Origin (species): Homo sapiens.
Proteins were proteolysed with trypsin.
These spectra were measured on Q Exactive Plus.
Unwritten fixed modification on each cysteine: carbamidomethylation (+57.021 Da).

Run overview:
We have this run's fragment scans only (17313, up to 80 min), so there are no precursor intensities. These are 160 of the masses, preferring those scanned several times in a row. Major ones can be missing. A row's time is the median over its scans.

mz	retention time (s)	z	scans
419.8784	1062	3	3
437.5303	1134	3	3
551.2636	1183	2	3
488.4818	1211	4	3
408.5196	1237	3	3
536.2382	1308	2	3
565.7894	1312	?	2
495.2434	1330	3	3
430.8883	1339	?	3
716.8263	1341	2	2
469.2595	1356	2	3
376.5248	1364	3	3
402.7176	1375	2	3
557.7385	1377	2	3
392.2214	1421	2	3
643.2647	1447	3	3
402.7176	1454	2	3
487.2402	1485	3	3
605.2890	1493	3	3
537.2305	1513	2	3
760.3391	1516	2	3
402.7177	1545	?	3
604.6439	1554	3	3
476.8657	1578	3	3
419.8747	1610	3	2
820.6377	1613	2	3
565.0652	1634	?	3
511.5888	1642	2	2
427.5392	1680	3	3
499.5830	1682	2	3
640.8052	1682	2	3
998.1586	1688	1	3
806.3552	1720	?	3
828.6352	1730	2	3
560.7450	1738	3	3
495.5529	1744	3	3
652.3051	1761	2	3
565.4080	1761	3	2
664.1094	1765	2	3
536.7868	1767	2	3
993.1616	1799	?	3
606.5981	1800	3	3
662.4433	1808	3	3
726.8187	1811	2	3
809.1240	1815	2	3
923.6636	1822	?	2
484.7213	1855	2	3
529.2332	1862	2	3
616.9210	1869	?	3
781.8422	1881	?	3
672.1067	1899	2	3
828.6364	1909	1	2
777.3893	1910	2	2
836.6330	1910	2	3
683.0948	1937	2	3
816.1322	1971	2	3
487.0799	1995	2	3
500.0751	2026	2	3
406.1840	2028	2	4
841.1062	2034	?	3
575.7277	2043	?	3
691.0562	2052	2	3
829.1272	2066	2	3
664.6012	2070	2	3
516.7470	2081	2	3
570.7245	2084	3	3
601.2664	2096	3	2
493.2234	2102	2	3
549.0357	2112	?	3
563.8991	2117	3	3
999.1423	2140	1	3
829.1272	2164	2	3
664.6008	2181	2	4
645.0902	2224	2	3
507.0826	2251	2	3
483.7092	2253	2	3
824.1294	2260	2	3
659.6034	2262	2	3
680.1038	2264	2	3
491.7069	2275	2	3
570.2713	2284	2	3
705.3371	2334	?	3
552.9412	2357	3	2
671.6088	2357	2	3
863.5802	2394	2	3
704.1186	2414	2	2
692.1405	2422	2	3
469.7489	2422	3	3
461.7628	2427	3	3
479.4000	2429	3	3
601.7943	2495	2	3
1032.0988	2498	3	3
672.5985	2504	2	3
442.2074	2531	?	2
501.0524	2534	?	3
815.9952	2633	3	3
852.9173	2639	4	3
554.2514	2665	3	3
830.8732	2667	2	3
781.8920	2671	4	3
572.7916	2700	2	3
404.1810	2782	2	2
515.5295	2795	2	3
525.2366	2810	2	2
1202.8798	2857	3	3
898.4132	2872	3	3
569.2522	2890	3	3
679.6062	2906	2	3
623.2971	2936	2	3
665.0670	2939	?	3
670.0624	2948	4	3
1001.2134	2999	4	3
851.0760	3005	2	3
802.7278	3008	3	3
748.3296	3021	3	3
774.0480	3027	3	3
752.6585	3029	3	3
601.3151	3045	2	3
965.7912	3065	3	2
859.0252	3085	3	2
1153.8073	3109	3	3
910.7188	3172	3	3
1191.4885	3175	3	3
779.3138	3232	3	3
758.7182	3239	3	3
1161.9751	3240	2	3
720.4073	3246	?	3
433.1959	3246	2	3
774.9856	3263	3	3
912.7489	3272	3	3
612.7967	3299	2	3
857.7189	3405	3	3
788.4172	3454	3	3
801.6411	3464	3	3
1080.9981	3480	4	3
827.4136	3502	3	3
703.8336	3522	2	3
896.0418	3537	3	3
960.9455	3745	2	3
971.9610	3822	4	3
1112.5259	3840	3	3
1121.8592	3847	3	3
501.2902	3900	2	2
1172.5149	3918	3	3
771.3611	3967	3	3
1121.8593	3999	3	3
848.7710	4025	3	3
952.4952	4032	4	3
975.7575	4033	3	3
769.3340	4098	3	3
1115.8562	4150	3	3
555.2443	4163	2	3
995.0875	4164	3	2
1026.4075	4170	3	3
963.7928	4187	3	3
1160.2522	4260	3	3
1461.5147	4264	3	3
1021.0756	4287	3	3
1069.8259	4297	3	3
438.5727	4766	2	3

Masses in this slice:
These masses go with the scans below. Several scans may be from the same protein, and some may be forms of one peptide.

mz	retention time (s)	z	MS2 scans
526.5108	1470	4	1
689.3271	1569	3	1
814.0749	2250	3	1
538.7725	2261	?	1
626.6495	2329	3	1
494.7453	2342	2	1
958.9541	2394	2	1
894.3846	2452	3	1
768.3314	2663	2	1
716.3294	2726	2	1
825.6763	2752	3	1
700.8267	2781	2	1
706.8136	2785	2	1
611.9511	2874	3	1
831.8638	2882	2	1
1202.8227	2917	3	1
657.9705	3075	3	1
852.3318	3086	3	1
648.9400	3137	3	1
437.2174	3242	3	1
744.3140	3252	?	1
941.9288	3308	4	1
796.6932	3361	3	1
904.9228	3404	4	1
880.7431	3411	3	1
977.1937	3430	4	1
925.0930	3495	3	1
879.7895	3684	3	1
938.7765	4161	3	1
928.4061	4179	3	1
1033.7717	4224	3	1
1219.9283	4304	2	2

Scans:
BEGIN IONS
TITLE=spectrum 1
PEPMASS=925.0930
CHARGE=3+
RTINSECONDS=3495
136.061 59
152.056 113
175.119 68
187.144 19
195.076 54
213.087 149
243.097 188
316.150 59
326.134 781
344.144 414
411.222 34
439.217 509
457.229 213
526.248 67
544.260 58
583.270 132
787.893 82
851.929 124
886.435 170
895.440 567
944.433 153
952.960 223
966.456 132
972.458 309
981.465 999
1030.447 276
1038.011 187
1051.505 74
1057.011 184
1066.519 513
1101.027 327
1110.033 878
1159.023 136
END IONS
Peak labels: {"175.119": "y(1) +R", "1051.505": "y(10)", "944.433": "y(20)²⁺", "1030.447": "y(22)²⁺ +GD", "1159.023": "y(25)²⁺ +SGL", "243.097": "b(2) +[Acetyl]-AE", "344.144": "b(3) +T", "457.229": "b(4) +L", "544.260": "b(5) +S", "787.893": "y(17)-H3PO4²⁺", "851.929": "y(19)-H3PO4²⁺", "895.440": "y(20)-H3PO4²⁺", "952.960": "y(21)-H3PO4²⁺", "981.465": "y(22)-H3PO4²⁺", "1038.011": "y(23)-H3PO4²⁺", "1066.519": "y(24)-H3PO4²⁺", "1110.033": "y(25)-H3PO4²⁺", "326.134": "b(3)-H2O", "439.217": "b(4)-H2O", "526.248": "b(5)-H2O", "583.270": "b(6)-H2O", "316.150": "a(3)"}
First choice: [Acetyl]-AETLSGLGDSGAAGAAALS[Phospho]SASSETGTRR
Assignment confidence: very low, 35%
Runners-up: [Acetyl]-AETLSGLGDSGAAGAAALSSAS[Phospho]SETGTRR (very low, 15%); [Acetyl]-AETLSGLGDSGAAGAAALSSASS[Phospho]ETGTRR (very low, 15%); [Acetyl]-AETLSGLGDSGAAGAAALSS[Phospho]ASSETGTRR (very low, 10%)
The doubt is over which residue is modified.
From: Scaffold attachment factor B1 (SAFB, Q15424), if the peptide is right

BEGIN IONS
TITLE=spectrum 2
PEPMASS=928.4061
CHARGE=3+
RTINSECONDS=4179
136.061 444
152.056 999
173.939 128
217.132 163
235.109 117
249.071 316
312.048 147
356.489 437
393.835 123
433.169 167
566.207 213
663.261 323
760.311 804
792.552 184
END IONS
Peak labels: {"249.071": "y(2) +DD", "566.207": "y(5) +PGY", "663.261": "y(6) +P", "760.311": "y(7) +P", "235.109": "a(2)", "433.169": "int. PGYD"}
First choice: FDPFGPIGTS[Phospho]PPGPNPDHLPPPGYDD
Assignment confidence: low, 55%
Runners-up: FDPFGPIGT[Phospho]SPPGPNPDHLPPPGYDD (very low, 5%)
The doubt is over which residue is modified.
From: Proteasome inhibitor PI31 subunit (PSMF1, Q92530), if the peptide is right

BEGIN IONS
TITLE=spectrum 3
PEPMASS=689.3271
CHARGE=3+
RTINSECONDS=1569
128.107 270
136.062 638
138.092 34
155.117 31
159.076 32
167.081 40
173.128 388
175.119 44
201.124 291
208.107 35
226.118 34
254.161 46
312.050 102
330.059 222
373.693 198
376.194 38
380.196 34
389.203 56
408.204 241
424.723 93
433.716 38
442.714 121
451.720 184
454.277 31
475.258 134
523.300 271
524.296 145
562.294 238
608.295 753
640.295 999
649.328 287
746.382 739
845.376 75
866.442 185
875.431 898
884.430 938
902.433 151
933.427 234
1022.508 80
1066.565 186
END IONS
Peak labels: {"175.119": "y(1) +R", "376.194": "y(3) +NS", "475.258": "y(4) +V", "562.294": "y(5) +S", "649.328": "y(6) +S", "746.382": "y(7) +P", "373.693": "y(7)²⁺", "933.427": "y(17)²⁺", "201.124": "b(2) +VT", "454.277": "b(4) +PR", "1066.565": "b(10)", "408.204": "y(8)-H3PO4²⁺", "902.433": "y(9)-H3PO4", "451.720": "y(9)-H3PO4²⁺", "173.128": "a(2)", "159.076": "int. SA", "226.118": "int. PQ", "254.161": "int. PR"}
First choice: VTPRPQQTSASS[Phospho]PSSVNSR
Assignment confidence: very high, 98%
From: Microtubule-associated tumor suppressor 1 (MTUS1, Q9ULD2)

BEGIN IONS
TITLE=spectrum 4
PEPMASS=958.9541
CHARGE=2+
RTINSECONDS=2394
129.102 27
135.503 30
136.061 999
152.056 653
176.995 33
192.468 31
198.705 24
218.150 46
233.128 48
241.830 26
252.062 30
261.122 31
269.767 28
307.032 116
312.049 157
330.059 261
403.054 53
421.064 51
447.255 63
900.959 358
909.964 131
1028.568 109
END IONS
Peak labels: {"218.150": "y(2) +AK", "447.255": "y(4) +TQ", "1028.568": "y(9)", "261.122": "b(2) +YP", "129.102": "y(1)-H2O", "233.128": "a(2)", "909.964": "parent-H3PO4²⁺"}
First choice: YPSSISSS[Phospho]PQKDLTQAK
Assignment confidence: low, 40%
Runners-up: YPSSIS[Phospho]SSPQKDLTQAK (very low, 15%); YPSSISS[Phospho]SPQKDLTQAK (very low, 10%); YPS[Phospho]SISSSPQKDLTQAK (very low, 10%)
The doubt is over which residue is modified.
From: Ubiquitin-associated protein 2-like (UBAP2L, Q14157), if the peptide is right

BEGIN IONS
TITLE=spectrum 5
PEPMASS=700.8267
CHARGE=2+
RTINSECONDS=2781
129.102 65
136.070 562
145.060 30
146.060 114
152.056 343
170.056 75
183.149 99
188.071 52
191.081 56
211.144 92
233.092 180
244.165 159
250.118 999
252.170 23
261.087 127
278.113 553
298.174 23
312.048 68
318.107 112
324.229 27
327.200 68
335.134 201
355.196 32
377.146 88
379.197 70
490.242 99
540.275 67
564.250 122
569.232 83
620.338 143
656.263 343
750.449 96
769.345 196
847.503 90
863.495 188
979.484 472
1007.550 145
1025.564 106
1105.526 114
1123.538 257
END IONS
Peak labels: {"244.165": "y(2) +PK", "569.232": "y(5) +GST[Phospho]", "656.263": "y(6) +S", "769.345": "y(7) +I", "979.484": "y(9) +PL", "490.242": "y(9)²⁺", "1123.538": "y(11) +GS", "278.113": "b(2) +NY", "335.134": "b(3) +G", "129.102": "y(1)-H2O", "327.200": "y(3)-H3PO4", "1025.564": "y(11)-H3PO4", "1105.526": "y(11)-H2O", "261.087": "b(2)-NH3", "318.107": "b(3)-NH3", "250.118": "a(2)", "145.060": "int. GS", "183.149": "int. PL-CO", "211.144": "int. PL", "298.174": "int. SPL", "324.229": "int. PLI", "355.196": "int. GSPL"}
First choice: NYGSPLISGST[Phospho]PK
Assignment confidence: high, 90%
Runners-up: NYGSPLISGS[Phospho]TPK (very low, 5%)
The doubt is over which residue is modified.
From: Mediator of RNA polymerase II transcription subunit 1 (MED1, Q15648)

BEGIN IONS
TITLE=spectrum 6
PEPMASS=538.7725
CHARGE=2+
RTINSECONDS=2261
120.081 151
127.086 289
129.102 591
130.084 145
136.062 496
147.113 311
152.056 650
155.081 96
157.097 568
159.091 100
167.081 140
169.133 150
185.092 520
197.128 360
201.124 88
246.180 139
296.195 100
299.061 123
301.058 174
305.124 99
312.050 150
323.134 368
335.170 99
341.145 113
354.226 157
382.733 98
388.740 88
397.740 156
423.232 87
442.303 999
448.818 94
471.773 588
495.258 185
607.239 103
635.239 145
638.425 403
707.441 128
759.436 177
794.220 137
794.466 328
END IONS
Peak labels: {"147.113": "y(1) +K", "246.180": "y(2) +V", "442.303": "y(4) +PV", "638.425": "y(6) +PV", "495.258": "y(9)²⁺ +PSS[Phospho]", "185.092": "b(2) +SP", "635.239": "b(6)", "129.102": "y(1)-H2O", "130.084": "y(1)-NH3", "707.441": "y(7)-H3PO4", "354.226": "y(7)-H3PO4²⁺", "794.466": "y(8)-H3PO4", "397.740": "y(8)-H3PO4²⁺", "167.081": "b(2)-H2O", "341.145": "b(4)-H3PO4", "157.097": "a(2)", "169.133": "int. PV-CO", "197.128": "int. PV", "296.195": "int. VPV"}
First choice: SPSS[Phospho]PVPVVK
Assignment confidence: very high, 99%
From: Coiled-coil domain-containing protein 66 (CCDC66, A2RUB6)

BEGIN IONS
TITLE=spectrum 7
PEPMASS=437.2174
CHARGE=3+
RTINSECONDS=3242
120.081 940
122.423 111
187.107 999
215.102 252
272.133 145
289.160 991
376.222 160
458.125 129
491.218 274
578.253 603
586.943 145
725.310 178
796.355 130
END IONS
Peak labels: {"289.160": "y(2) +NR", "491.218": "y(4) +SD", "578.253": "y(5) +S", "725.310": "y(6) +F", "796.355": "y(7) +A", "215.102": "b(2) +DV", "272.133": "y(2)-NH3", "187.107": "a(2)", "120.081": "immonium F"}
First choice: DVLSVAFSSDNR
Assignment confidence: very high, 99%
From: Small ribosomal subunit protein RACK1 (RACK1, P63244)

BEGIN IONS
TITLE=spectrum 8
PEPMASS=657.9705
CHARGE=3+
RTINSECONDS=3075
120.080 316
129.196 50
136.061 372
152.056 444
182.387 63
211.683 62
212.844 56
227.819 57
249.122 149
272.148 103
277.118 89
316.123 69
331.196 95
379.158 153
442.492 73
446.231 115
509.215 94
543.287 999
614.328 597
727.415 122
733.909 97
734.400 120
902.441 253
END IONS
Peak labels: {"446.231": "y(4)", "543.287": "y(5) +P", "272.148": "y(5)²⁺", "614.328": "y(6) +A", "727.415": "y(7) +L"}
First choice: S[Phospho]PEHQPSAMSLLAPPSSR
Assignment confidence: low, 40%
Runners-up: SPEHQPS[Phospho]AMSLLAPPSSR (very low, 10%); SPEHQPSAMS[Phospho]LLAPPSSR (very low, 10%)
The doubt is over which residue is modified.
From: Citron Rho-interacting kinase (CIT, O14578), if the peptide is right

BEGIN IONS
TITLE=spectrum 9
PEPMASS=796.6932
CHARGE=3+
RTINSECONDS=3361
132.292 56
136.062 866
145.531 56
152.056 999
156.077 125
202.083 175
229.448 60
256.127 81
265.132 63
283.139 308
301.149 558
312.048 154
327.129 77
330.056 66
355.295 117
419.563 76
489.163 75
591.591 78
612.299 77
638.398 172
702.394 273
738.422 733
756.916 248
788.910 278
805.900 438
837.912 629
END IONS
Peak labels: {"702.394": "y(6)", "612.299": "y(10)²⁺", "202.083": "b(2) +NS", "301.149": "b(3) +V", "638.398": "y(6)-CH4SO", "837.912": "y(15)-H3PO4²⁺", "283.139": "b(3)-H2O"}
First choice: NSVLSDPGLDS[Phospho]PRTS[Phospho]PVIM[Oxidation]AR
Assignment confidence: moderate, 70%
Runners-up: NSVLSDPGLDS[Phospho]PRT[Phospho]SPVIM[Oxidation]AR (very low, 10%); NSVLSDPGLDSPRT[Phospho]S[Phospho]PVIM[Oxidation]AR (very low, 5%)
The doubt is over which residue is modified.
From: Rho guanine nucleotide exchange factor 11 (ARHGEF11, O15085)

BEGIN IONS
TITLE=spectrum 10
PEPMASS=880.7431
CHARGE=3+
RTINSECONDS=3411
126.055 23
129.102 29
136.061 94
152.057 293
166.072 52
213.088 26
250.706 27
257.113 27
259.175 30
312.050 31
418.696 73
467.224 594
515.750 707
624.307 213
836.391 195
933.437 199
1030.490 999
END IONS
Peak labels: {"624.307": "y(6)", "836.391": "y(8) +PD", "418.696": "y(8)²⁺", "933.437": "y(9) +P", "467.224": "y(9)²⁺", "1030.490": "y(10) +P", "515.750": "y(10)²⁺", "213.088": "int. PD"}
First choice: S[Phospho]SSTGNLLDKDDLAIPPPDYGAASR
Assignment confidence: very low, 20%
Runners-up: SS[Phospho]STGNLLDKDDLAIPPPDYGAASR (very low, 15%); SSS[Phospho]TGNLLDKDDLAIPPPDYGAASR (very low, 15%); SSST[Phospho]GNLLDKDDLAIPPPDYGAASR (very low, 10%)
The doubt is over which residue is modified.
From: BAR/IMD domain-containing adapter protein 2 (BAIAP2, Q9UQB8), if the peptide is right

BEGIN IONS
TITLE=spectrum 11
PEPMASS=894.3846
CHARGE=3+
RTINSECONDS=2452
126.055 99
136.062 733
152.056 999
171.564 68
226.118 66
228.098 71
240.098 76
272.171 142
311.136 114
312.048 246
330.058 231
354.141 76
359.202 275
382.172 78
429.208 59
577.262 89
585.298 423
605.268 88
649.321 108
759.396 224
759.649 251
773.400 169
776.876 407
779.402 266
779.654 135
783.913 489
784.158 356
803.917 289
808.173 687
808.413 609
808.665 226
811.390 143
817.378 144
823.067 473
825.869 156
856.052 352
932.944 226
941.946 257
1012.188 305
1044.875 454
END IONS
Peak labels: {"272.171": "y(2) +PR", "359.202": "y(3) +S", "585.298": "y(5) +PE", "825.869": "y(13)²⁺", "817.378": "y(7)-H3PO4", "776.876": "y(13)-H3PO4²⁺", "240.098": "b(2)-NH3", "354.141": "b(3)-H2O", "605.268": "b(5)-NH3"}
First choice: QQDLHLES[Phospho]PQRQPEYS[Phospho]PESPR
Assignment confidence: high, 90%
From: Coiled-coil domain-containing protein 86 (CCDC86, Q9H6F5)

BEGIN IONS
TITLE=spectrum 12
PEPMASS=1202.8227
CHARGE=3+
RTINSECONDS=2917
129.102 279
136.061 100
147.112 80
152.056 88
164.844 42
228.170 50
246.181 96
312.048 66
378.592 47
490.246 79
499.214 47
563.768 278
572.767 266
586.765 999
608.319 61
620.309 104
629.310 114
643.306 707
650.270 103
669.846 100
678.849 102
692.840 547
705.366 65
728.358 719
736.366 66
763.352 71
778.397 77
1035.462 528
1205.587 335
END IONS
Peak labels: no ion series assigned
First choice: no confident match

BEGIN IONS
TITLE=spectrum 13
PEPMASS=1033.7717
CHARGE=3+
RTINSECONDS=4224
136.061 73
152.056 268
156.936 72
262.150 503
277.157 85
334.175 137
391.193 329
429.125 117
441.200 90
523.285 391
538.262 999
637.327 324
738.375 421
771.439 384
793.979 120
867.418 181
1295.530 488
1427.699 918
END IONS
Peak labels: {"262.150": "y(2) +SR", "391.193": "y(3) +E", "538.262": "y(4) +F", "637.327": "y(5) +V", "738.375": "y(6) +T", "867.418": "y(7) +E", "334.175": "b(3) +YGL", "1295.530": "y(11)-H3PO4"}
First choice: YGLLANTEDPTEMASLDS[Phospho]DEETVFESR
Assignment confidence: high, 90%
From: Protein FAM174C (FAM174C, Q9BVV8)

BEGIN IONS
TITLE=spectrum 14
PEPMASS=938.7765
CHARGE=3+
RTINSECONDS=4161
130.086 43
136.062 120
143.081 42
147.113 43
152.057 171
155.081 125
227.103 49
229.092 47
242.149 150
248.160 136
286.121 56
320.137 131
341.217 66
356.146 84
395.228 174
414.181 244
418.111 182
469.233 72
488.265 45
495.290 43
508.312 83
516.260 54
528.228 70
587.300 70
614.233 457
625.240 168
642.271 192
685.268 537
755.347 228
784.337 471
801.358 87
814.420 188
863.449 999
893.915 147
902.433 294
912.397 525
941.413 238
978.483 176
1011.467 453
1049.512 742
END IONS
Peak labels: {"147.113": "y(1) +K", "248.160": "y(2) +T", "395.228": "y(3) +F", "508.312": "y(4) +L", "863.449": "y(7) +PEE", "978.483": "y(8) +D", "1049.512": "y(9) +A", "902.433": "y(16)²⁺", "418.111": "b(3) +[Acetyl]-AHS[Phospho]", "614.233": "b(5) +PV", "685.268": "b(6) +A", "784.337": "b(7) +V", "912.397": "b(8) +Q", "1011.467": "b(9) +V", "130.086": "y(1)-NH3", "893.915": "y(16)-NH3²⁺", "320.137": "b(3)-H3PO4", "516.260": "b(5)-H3PO4", "814.420": "b(8)-H3PO4", "155.081": "int. PG", "227.103": "int. PE", "229.092": "int. NN", "286.121": "int. PGM", "356.146": "int. PEE", "414.181": "int. PGMQ", "495.290": "int. PVAVQ"}
First choice: [Acetyl]-AHS[Phospho]PVAVQVPGMQNNIADPEELFTK
Assignment confidence: very high, 99%
From: Serine/threonine-protein kinase 26 (STK26, Q9P289)

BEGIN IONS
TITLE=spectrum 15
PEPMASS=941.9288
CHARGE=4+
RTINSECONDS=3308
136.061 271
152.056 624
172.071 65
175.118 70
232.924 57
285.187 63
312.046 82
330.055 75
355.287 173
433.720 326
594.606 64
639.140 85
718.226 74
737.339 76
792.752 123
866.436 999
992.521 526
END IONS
Peak labels: {"175.118": "y(1) +R", "866.436": "y(7)", "433.720": "y(7)²⁺", "992.521": "y(17)²⁺", "172.071": "int. GN"}
First choice: ITS[Phospho]VSTGNLCTEEQT[Phospho]PPPRPEAYPIPTQTYTR
Assignment confidence: very low, 10%
Runners-up: ITSVS[Phospho]TGNLCTEEQT[Phospho]PPPRPEAYPIPTQTYTR (very low, 10%); IT[Phospho]SVSTGNLCTEEQT[Phospho]PPPRPEAYPIPTQTYTR (very low, 5%)
The doubt is over which residue is modified.
From: Afadin (AFDN, P55196), if the peptide is right

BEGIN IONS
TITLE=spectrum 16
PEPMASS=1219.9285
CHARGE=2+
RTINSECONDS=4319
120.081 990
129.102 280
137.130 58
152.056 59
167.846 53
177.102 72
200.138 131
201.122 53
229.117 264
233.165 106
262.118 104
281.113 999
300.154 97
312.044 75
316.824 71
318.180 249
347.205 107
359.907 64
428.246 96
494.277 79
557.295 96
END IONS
Peak labels: {"281.113": "y(2) +FD", "229.117": "b(2) +VE", "300.154": "b(3) +A", "428.246": "b(4) +K", "557.295": "b(5) +E", "201.122": "a(2)", "200.138": "int. AK", "262.118": "int. GFG", "318.180": "int. FGL", "120.081": "immonium F"}
First choice: VEAKEES[Phospho]EES[Phospho]DEDM[Oxidation]GFGLFD
Assignment confidence: high, 90%
From: Large ribosomal subunit protein uL10 (RPLP0, P05388) (or a close relative)

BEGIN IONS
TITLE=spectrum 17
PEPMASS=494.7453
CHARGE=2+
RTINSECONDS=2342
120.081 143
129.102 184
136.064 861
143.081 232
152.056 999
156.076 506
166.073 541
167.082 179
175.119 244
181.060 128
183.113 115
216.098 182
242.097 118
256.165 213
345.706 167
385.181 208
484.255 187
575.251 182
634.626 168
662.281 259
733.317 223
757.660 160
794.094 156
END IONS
Peak labels: no ion series assigned
First choice: none found

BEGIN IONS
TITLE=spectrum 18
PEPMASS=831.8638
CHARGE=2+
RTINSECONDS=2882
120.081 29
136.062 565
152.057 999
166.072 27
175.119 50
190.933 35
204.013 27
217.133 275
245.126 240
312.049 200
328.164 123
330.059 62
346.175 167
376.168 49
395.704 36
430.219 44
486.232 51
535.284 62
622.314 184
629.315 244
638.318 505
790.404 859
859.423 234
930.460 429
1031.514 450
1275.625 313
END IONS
Peak labels: {"175.119": "y(1) +R", "535.284": "y(5)", "622.314": "y(6) +S", "790.404": "y(8) +PA", "395.704": "y(8)²⁺", "859.423": "y(9)-H3PO4", "430.219": "y(9)-H3PO4²⁺", "930.460": "y(10)-H3PO4", "1031.514": "y(11)-H3PO4", "1275.625": "y(13)-H3PO4", "638.318": "y(13)-H3PO4²⁺", "328.164": "int. PFT-H2O", "346.175": "int. PFT", "376.168": "int. MPF", "120.081": "immonium F"}
First choice: SAMPFTAS[Phospho]PASSTTAR
Assignment confidence: very high, 98%
From: PDZ and LIM domain protein 1 (PDLIM1, O00151)

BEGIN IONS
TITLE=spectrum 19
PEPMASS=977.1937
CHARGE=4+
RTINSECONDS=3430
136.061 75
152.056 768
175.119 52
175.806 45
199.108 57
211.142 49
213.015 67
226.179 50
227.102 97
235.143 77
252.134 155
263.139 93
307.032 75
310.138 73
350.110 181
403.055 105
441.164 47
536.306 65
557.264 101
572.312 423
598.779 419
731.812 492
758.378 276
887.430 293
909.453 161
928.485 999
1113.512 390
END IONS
Peak labels: {"175.119": "y(1) +R", "572.312": "y(5)", "758.378": "y(7) +GE", "887.430": "y(8) +E", "1113.512": "y(10) +PE", "557.264": "y(10)²⁺", "731.812": "y(13)²⁺ +PAT[Phospho]", "263.139": "b(2) +YV", "598.779": "y(11)-H3PO4²⁺", "235.143": "a(2)", "199.108": "int. PE-CO", "227.102": "int. PE", "350.110": "int. PAT[Phospho]", "536.306": "int. PPEVI"}
First choice: YVQPPEVIGPM[Oxidation]RPEQFSDEVEPAT[Phospho]PEEGEPATQR
Assignment confidence: low, 60%
From: G antigen 5 (GAGE5, Q13069) (or a close relative), if the peptide is right

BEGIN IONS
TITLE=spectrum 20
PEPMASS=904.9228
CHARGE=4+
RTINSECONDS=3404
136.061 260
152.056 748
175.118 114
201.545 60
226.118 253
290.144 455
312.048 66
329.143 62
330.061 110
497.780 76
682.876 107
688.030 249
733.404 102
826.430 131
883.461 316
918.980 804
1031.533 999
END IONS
Peak labels: {"175.118": "y(1) +R", "290.144": "y(2) +D", "682.876": "y(12)²⁺", "733.404": "y(13)²⁺ +T", "826.430": "y(15)²⁺ +GE", "883.461": "y(16)²⁺ +N", "918.980": "y(17)²⁺ +A", "1031.533": "y(19)²⁺ +PQ", "688.030": "y(19)³⁺", "226.118": "int. PQ"}
First choice: TAST[Phospho]PT[Phospho]PPQTGGGLEPQANGETPQVAVIVRPDDR
Assignment confidence: very low, 20%
Runners-up: TAS[Phospho]T[Phospho]PTPPQTGGGLEPQANGETPQVAVIVRPDDR (very low, 10%); TAS[Phospho]TPT[Phospho]PPQTGGGLEPQANGETPQVAVIVRPDDR (very low, 10%)
The doubt is over which residue is modified.
From: Eukaryotic translation initiation factor 4 gamma 1 (EIF4G1, Q04637), if the peptide is right

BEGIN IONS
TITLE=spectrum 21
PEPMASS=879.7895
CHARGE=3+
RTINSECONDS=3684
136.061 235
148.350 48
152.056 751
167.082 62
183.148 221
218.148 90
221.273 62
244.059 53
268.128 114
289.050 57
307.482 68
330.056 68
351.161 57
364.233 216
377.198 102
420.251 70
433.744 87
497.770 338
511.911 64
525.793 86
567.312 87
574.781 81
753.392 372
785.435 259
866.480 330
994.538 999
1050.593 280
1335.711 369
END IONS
Peak labels: {"218.148": "y(2) +AK", "785.435": "y(7)", "574.781": "y(10)²⁺ +PVS[Phospho]", "364.233": "b(3) +ILH", "753.392": "b(6) +PEY", "377.198": "b(6)²⁺", "866.480": "b(7) +L", "433.744": "b(7)²⁺", "994.538": "b(8) +Q", "497.770": "b(8)²⁺", "1050.593": "y(10)-H3PO4", "525.793": "y(10)-H3PO4²⁺", "1335.711": "y(13)-H3PO4"}
First choice: ILHPEYLQPLPSTPVS[Phospho]PIELDAK
Assignment confidence: high, 90%
From: Zinc finger protein 503 (ZNF503, Q96F45)

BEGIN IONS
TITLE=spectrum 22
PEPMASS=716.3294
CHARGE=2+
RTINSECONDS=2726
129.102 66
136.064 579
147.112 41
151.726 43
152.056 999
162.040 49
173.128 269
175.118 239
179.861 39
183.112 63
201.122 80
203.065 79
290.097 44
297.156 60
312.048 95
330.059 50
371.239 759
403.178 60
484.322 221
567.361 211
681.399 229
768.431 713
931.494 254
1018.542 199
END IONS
Peak labels: {"175.118": "y(1) +R", "371.239": "y(3) +PV", "484.322": "y(4) +L", "201.122": "b(2) +LS", "403.178": "b(4) +DS", "567.361": "y(5)-H3PO4", "681.399": "y(6)-H3PO4", "768.431": "y(7)-H3PO4", "931.494": "y(8)-H3PO4", "183.112": "b(2)-H2O", "173.128": "a(2)", "203.065": "int. SD", "290.097": "int. SDS"}
First choice: LSDSYSNT[Phospho]LPVR
Assignment confidence: very high, 98%
From: BAR/IMD domain-containing adapter protein 2 (BAIAP2, Q9UQB8)

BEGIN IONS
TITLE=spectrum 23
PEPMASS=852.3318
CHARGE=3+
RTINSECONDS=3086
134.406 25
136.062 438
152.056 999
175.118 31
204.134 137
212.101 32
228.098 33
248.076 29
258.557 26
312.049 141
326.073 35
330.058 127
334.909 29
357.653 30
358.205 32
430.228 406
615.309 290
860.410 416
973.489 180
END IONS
Peak labels: {"204.134": "y(2) +GK", "430.228": "y(4) +PE", "615.309": "y(7) +GGA", "860.410": "y(10) +SSA", "973.489": "y(11) +L", "326.073": "b(3) +TGS[Phospho]", "228.098": "b(3)-H3PO4", "212.101": "int. PGG"}
First choice: TGS[Phospho]PSSSASACS[Phospho]PGGMLSSAGGAPEGK
Assignment confidence: very low, 30%
Runners-up: TGS[Phospho]PSSSAS[Phospho]ACSPGGMLSSAGGAPEGK (very low, 5%)
The doubt is over which residue is modified.
From: Zinc finger protein 503 (ZNF503, Q96F45), if the peptide is right

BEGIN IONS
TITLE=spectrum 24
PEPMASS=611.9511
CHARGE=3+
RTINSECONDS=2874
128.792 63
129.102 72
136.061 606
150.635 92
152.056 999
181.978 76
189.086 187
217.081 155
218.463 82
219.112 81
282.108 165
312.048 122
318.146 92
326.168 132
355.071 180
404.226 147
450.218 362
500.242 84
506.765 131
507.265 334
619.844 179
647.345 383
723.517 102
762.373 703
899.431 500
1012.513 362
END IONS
Peak labels: {"404.226": "y(4)", "647.345": "y(7) +SGV", "762.373": "y(8) +D", "899.431": "y(9) +H", "450.218": "y(9)²⁺", "1012.513": "y(10) +L", "506.765": "y(10)²⁺", "619.844": "y(12)²⁺ +LI", "217.081": "b(2) +SE", "189.086": "a(2)", "326.168": "int. PDL"}
First choice: SES[Phospho]PDLILHDSGVSAAR
Assignment confidence: high, 90%
From: Transcription factor Sp9 (SP9, P0CG40)

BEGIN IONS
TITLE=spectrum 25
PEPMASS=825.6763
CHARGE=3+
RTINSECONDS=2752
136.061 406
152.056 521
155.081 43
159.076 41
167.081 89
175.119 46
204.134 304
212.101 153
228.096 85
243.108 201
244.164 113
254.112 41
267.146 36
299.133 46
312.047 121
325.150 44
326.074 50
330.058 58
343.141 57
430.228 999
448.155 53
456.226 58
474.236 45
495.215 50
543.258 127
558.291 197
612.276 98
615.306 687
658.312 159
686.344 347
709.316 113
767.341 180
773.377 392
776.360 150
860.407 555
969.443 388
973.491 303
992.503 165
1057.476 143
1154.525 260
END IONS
Peak labels: {"204.134": "y(2) +GK", "430.228": "y(4) +PE", "558.291": "y(6) +GA", "615.306": "y(7) +G", "686.344": "y(8) +A", "773.377": "y(9) +S", "860.407": "y(10) +S", "973.491": "y(11) +L", "658.312": "y(15)²⁺", "159.076": "b(2) +TG", "326.074": "b(3) +S[Phospho]", "228.096": "b(3)-H3PO4", "325.150": "b(4)-H3PO4", "155.081": "int. PG", "212.101": "int. PGG", "299.133": "int. SPGG", "343.141": "int. PGGM", "456.226": "int. PGGML", "543.258": "int. PGGMLS"}
First choice: TGS[Phospho]PSSSASACSPGGMLSSAGGAPEGK
Assignment confidence: moderate, 75%
Runners-up: TGSPSSSASACS[Phospho]PGGMLSSAGGAPEGK (very low, 5%)
The doubt is over which residue is modified.
From: Zinc finger protein 503 (ZNF503, Q96F45), if the peptide is right

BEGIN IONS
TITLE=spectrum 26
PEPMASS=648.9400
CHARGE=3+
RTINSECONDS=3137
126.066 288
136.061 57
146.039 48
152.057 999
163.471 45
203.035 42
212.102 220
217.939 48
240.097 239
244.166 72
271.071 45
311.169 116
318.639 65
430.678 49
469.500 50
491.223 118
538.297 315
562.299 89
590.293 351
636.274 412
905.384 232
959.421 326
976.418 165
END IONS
Peak labels: {"244.166": "y(2) +PK", "636.274": "y(5) +PQS[Phospho]", "318.639": "y(5)²⁺", "491.223": "b(4)", "590.293": "b(5) +V", "538.297": "y(5)-H3PO4", "905.384": "b(8)-H2O", "976.418": "b(9)-H2O", "562.299": "a(5)"}
First choice: [Gln->pyro-Glu]-QLEHVMDSAAEDPQS[Phospho]PK
Assignment confidence: high, 90%
From: Kinesin-like protein KIF15 (KIF15, Q9NS87)

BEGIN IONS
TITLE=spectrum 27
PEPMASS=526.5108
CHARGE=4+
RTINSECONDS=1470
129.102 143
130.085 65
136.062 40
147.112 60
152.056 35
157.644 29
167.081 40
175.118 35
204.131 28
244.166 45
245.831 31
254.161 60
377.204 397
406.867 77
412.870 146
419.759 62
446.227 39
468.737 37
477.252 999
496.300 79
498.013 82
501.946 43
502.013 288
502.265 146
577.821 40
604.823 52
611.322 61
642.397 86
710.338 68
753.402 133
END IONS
Peak labels: {"147.112": "y(1) +K", "642.397": "y(5)", "419.759": "y(7)²⁺ +PV", "254.161": "b(2) +RP", "496.300": "b(4) +NK", "753.402": "b(6) +QE", "377.204": "b(6)²⁺", "129.102": "y(1)-H2O", "130.085": "y(1)-NH3", "502.013": "parent-H3PO4⁴⁺", "502.265": "parent-H3PO4⁴⁺ isotope"}
First choice: RPNKQEESES[Phospho]PVERPLK
Assignment confidence: moderate, 70%
Runners-up: RPNKQEES[Phospho]ESPVERPLK (very low, 15%)
The doubt is over which residue is modified.
From: SRSF protein kinase 1 (SRPK1, Q96SB4)

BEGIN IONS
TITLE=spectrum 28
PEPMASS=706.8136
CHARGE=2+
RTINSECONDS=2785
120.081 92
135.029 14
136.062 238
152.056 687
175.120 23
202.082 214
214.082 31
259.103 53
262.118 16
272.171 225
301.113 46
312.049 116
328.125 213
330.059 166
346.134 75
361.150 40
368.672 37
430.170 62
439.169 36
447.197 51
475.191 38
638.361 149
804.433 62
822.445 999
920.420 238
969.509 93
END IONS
Peak labels: {"175.120": "y(1) +R", "272.171": "y(2) +P", "439.169": "y(3) +S[Phospho]", "368.672": "y(6)²⁺ +PSI", "920.420": "y(8) +PS", "202.082": "b(2) +NS", "259.103": "b(3) +G", "346.134": "b(4) +S", "638.361": "y(6)-H3PO4", "822.445": "y(8)-H3PO4", "969.509": "y(9)-H3PO4", "328.125": "b(4)-H2O", "475.191": "b(5)-H2O", "120.081": "immonium F"}
First choice: NSGSFPSPSIS[Phospho]PR
Assignment confidence: very high, 98%
From: Microtubule-associated tumor suppressor 1 (MTUS1, Q9ULD2)

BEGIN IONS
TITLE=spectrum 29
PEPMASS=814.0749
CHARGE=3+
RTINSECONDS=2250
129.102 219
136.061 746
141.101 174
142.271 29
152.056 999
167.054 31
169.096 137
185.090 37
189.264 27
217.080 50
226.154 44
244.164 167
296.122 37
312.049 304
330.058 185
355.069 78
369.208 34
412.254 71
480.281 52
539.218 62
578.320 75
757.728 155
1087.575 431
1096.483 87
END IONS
Peak labels: {"244.164": "y(2) +PK", "412.254": "y(4) +PA", "169.096": "b(2) +AP", "480.281": "b(5) +PTL", "129.102": "y(1)-H2O", "226.154": "y(2)-H2O", "578.320": "y(6)-H3PO4", "1087.575": "y(22)-H3PO4²⁺", "141.101": "a(2)"}
First choice: APPTLQAETATKPQATSAPS[Phospho]PAPK
Assignment confidence: low, 50%
From: Nuclear envelope pore membrane protein POM 121 (POM121, Q96HA1) (or a close relative), if the peptide is right

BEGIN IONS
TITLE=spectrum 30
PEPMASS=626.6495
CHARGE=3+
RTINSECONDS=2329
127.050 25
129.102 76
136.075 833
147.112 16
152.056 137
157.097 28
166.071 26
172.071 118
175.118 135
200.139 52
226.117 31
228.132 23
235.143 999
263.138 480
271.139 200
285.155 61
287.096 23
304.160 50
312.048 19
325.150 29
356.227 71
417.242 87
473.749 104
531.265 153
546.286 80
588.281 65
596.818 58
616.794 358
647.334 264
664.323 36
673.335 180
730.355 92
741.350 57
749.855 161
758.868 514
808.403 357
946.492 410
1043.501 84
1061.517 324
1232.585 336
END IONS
Peak labels: no ion series assigned
First choice: none found

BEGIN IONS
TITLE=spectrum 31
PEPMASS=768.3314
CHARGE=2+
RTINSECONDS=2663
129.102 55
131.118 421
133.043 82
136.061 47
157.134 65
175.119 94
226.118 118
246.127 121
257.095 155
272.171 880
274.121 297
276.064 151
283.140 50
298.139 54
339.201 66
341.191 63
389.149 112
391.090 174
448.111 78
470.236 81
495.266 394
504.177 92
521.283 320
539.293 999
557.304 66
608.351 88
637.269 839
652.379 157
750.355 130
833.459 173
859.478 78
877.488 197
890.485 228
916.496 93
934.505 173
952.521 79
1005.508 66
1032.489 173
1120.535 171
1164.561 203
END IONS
Peak labels: {"175.119": "y(1) +R", "272.171": "y(2) +P", "637.269": "y(5) +PTS[Phospho]", "750.355": "y(6) +L", "1032.489": "y(9) +GPQ", "274.121": "b(2) +LC", "389.149": "b(3) +D", "504.177": "b(4) +D", "341.191": "y(3)-H3PO4", "539.293": "y(5)-H3PO4", "652.379": "y(6)-H3PO4", "877.488": "y(8)-H3PO4", "934.505": "y(9)-H3PO4", "1164.561": "y(11)-H3PO4", "246.127": "a(2)", "226.118": "int. PQ", "276.064": "int. CD", "283.140": "int. GPQ", "339.201": "int. PQL", "391.090": "int. CDD", "448.111": "int. CDDG", "133.043": "immonium C(cam)"}
First choice: LCDDGPQLPTS[Phospho]PR
Assignment confidence: very high, 98%
From: Vinexin (SORBS3, O60504)

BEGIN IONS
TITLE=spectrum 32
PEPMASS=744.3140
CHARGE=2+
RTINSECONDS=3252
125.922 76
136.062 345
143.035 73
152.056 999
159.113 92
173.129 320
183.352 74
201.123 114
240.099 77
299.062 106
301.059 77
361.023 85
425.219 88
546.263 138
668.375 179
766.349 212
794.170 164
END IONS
Peak labels: {"766.349": "y(6)", "201.123": "b(2) +SL", "668.375": "y(6)-H3PO4", "173.129": "a(2)"}
First choice: SLENPT[Phospho]PPFT[Phospho]PK
Assignment confidence: low, 50%
Runners-up: S[Phospho]LENPTPPFT[Phospho]PK (very low, 10%)
The doubt is over which residue is modified.
From: Rho guanine nucleotide exchange factor 11 (ARHGEF11, O15085), if the peptide is right

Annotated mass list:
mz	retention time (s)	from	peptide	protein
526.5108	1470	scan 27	RPNKQEESES[Phospho]PVERPLK (site uncertain)	SRPK1
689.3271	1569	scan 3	VTPRPQQTSASS[Phospho]PSSVNSR	MTUS1
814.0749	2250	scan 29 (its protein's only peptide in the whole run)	APPTLQAETATKPQATSAPS[Phospho]PAPK (uncertain)	POM121 (or a close relative), if the peptide is right (rests on one peptide)
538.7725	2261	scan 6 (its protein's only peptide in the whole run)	SPSS[Phospho]PVPVVK	CCDC66 (rests on one peptide)
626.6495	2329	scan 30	no label	-
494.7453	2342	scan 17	no label	-
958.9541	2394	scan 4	YPSSISSS[Phospho]PQKDLTQAK (only a guess)	UBAP2L, if the peptide is right
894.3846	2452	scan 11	QQDLHLES[Phospho]PQRQPEYS[Phospho]PESPR	CCDC86
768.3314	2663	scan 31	LCDDGPQLPTS[Phospho]PR	SORBS3
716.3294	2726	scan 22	LSDSYSNT[Phospho]LPVR	BAIAP2
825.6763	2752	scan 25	TGS[Phospho]PSSSASACSPGGMLSSAGGAPEGK (uncertain)	ZNF503, if the peptide is right
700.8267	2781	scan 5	NYGSPLISGST[Phospho]PK (site uncertain)	MED1
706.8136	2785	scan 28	NSGSFPSPSIS[Phospho]PR	MTUS1
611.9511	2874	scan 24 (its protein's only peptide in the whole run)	SES[Phospho]PDLILHDSGVSAAR	SP9 (rests on one peptide)
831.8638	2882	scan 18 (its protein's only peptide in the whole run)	SAMPFTAS[Phospho]PASSTTAR	PDLIM1 (rests on one peptide)
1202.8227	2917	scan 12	no label	-
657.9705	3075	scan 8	S[Phospho]PEHQPSAMSLLAPPSSR (only a guess)	CIT, if the peptide is right
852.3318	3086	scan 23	TGS[Phospho]PSSSASACS[Phospho]PGGMLSSAGGAPEGK (only a guess)	ZNF503, if the peptide is right
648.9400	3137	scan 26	[Gln->pyro-Glu]-QLEHVMDSAAEDPQS[Phospho]PK	KIF15
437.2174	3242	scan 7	DVLSVAFSSDNR	RACK1
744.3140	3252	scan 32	SLENPT[Phospho]PPFT[Phospho]PK (only a guess)	ARHGEF11, if the peptide is right
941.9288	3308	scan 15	ITS[Phospho]VSTGNLCTEEQT[Phospho]PPPRPEAYPIPTQTYTR (only a guess)	AFDN, if the peptide is right
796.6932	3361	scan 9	NSVLSDPGLDS[Phospho]PRTS[Phospho]PVIM[Oxidation]AR (site uncertain)	ARHGEF11
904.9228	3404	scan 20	TAST[Phospho]PT[Phospho]PPQTGGGLEPQANGETPQVAVIVRPDDR (only a guess)	EIF4G1, if the peptide is right
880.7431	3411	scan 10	S[Phospho]SSTGNLLDKDDLAIPPPDYGAASR (only a guess)	BAIAP2, if the peptide is right
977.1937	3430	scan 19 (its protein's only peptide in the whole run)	YVQPPEVIGPM[Oxidation]RPEQFSDEVEPAT[Phospho]PEEGEPATQR (uncertain)	GAGE5 (or a close relative), if the peptide is right (rests on one peptide)
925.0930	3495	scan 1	[Acetyl]-AETLSGLGDSGAAGAAALS[Phospho]SASSETGTRR (only a guess)	SAFB, if the peptide is right
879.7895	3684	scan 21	ILHPEYLQPLPSTPVS[Phospho]PIELDAK	ZNF503
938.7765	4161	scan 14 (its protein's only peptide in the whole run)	[Acetyl]-AHS[Phospho]PVAVQVPGMQNNIADPEELFTK	STK26 (rests on one peptide)
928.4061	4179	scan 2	FDPFGPIGTS[Phospho]PPGPNPDHLPPPGYDD (uncertain)	PSMF1, if the peptide is right
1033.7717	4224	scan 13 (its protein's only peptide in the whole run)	YGLLANTEDPTEMASLDS[Phospho]DEETVFESR	FAM174C (rests on one peptide)
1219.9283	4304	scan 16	VEAKEES[Phospho]EES[Phospho]DEDM[Oxidation]GFGLFD	RPLP0 (or a close relative)

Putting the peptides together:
- Scans 3 and 28: 2 peptides of Microtubule-associated tumor suppressor 1 (MTUS1, Q9ULD2). These scans cover residues 530-548 and 1258-1270 of its 1270 residues.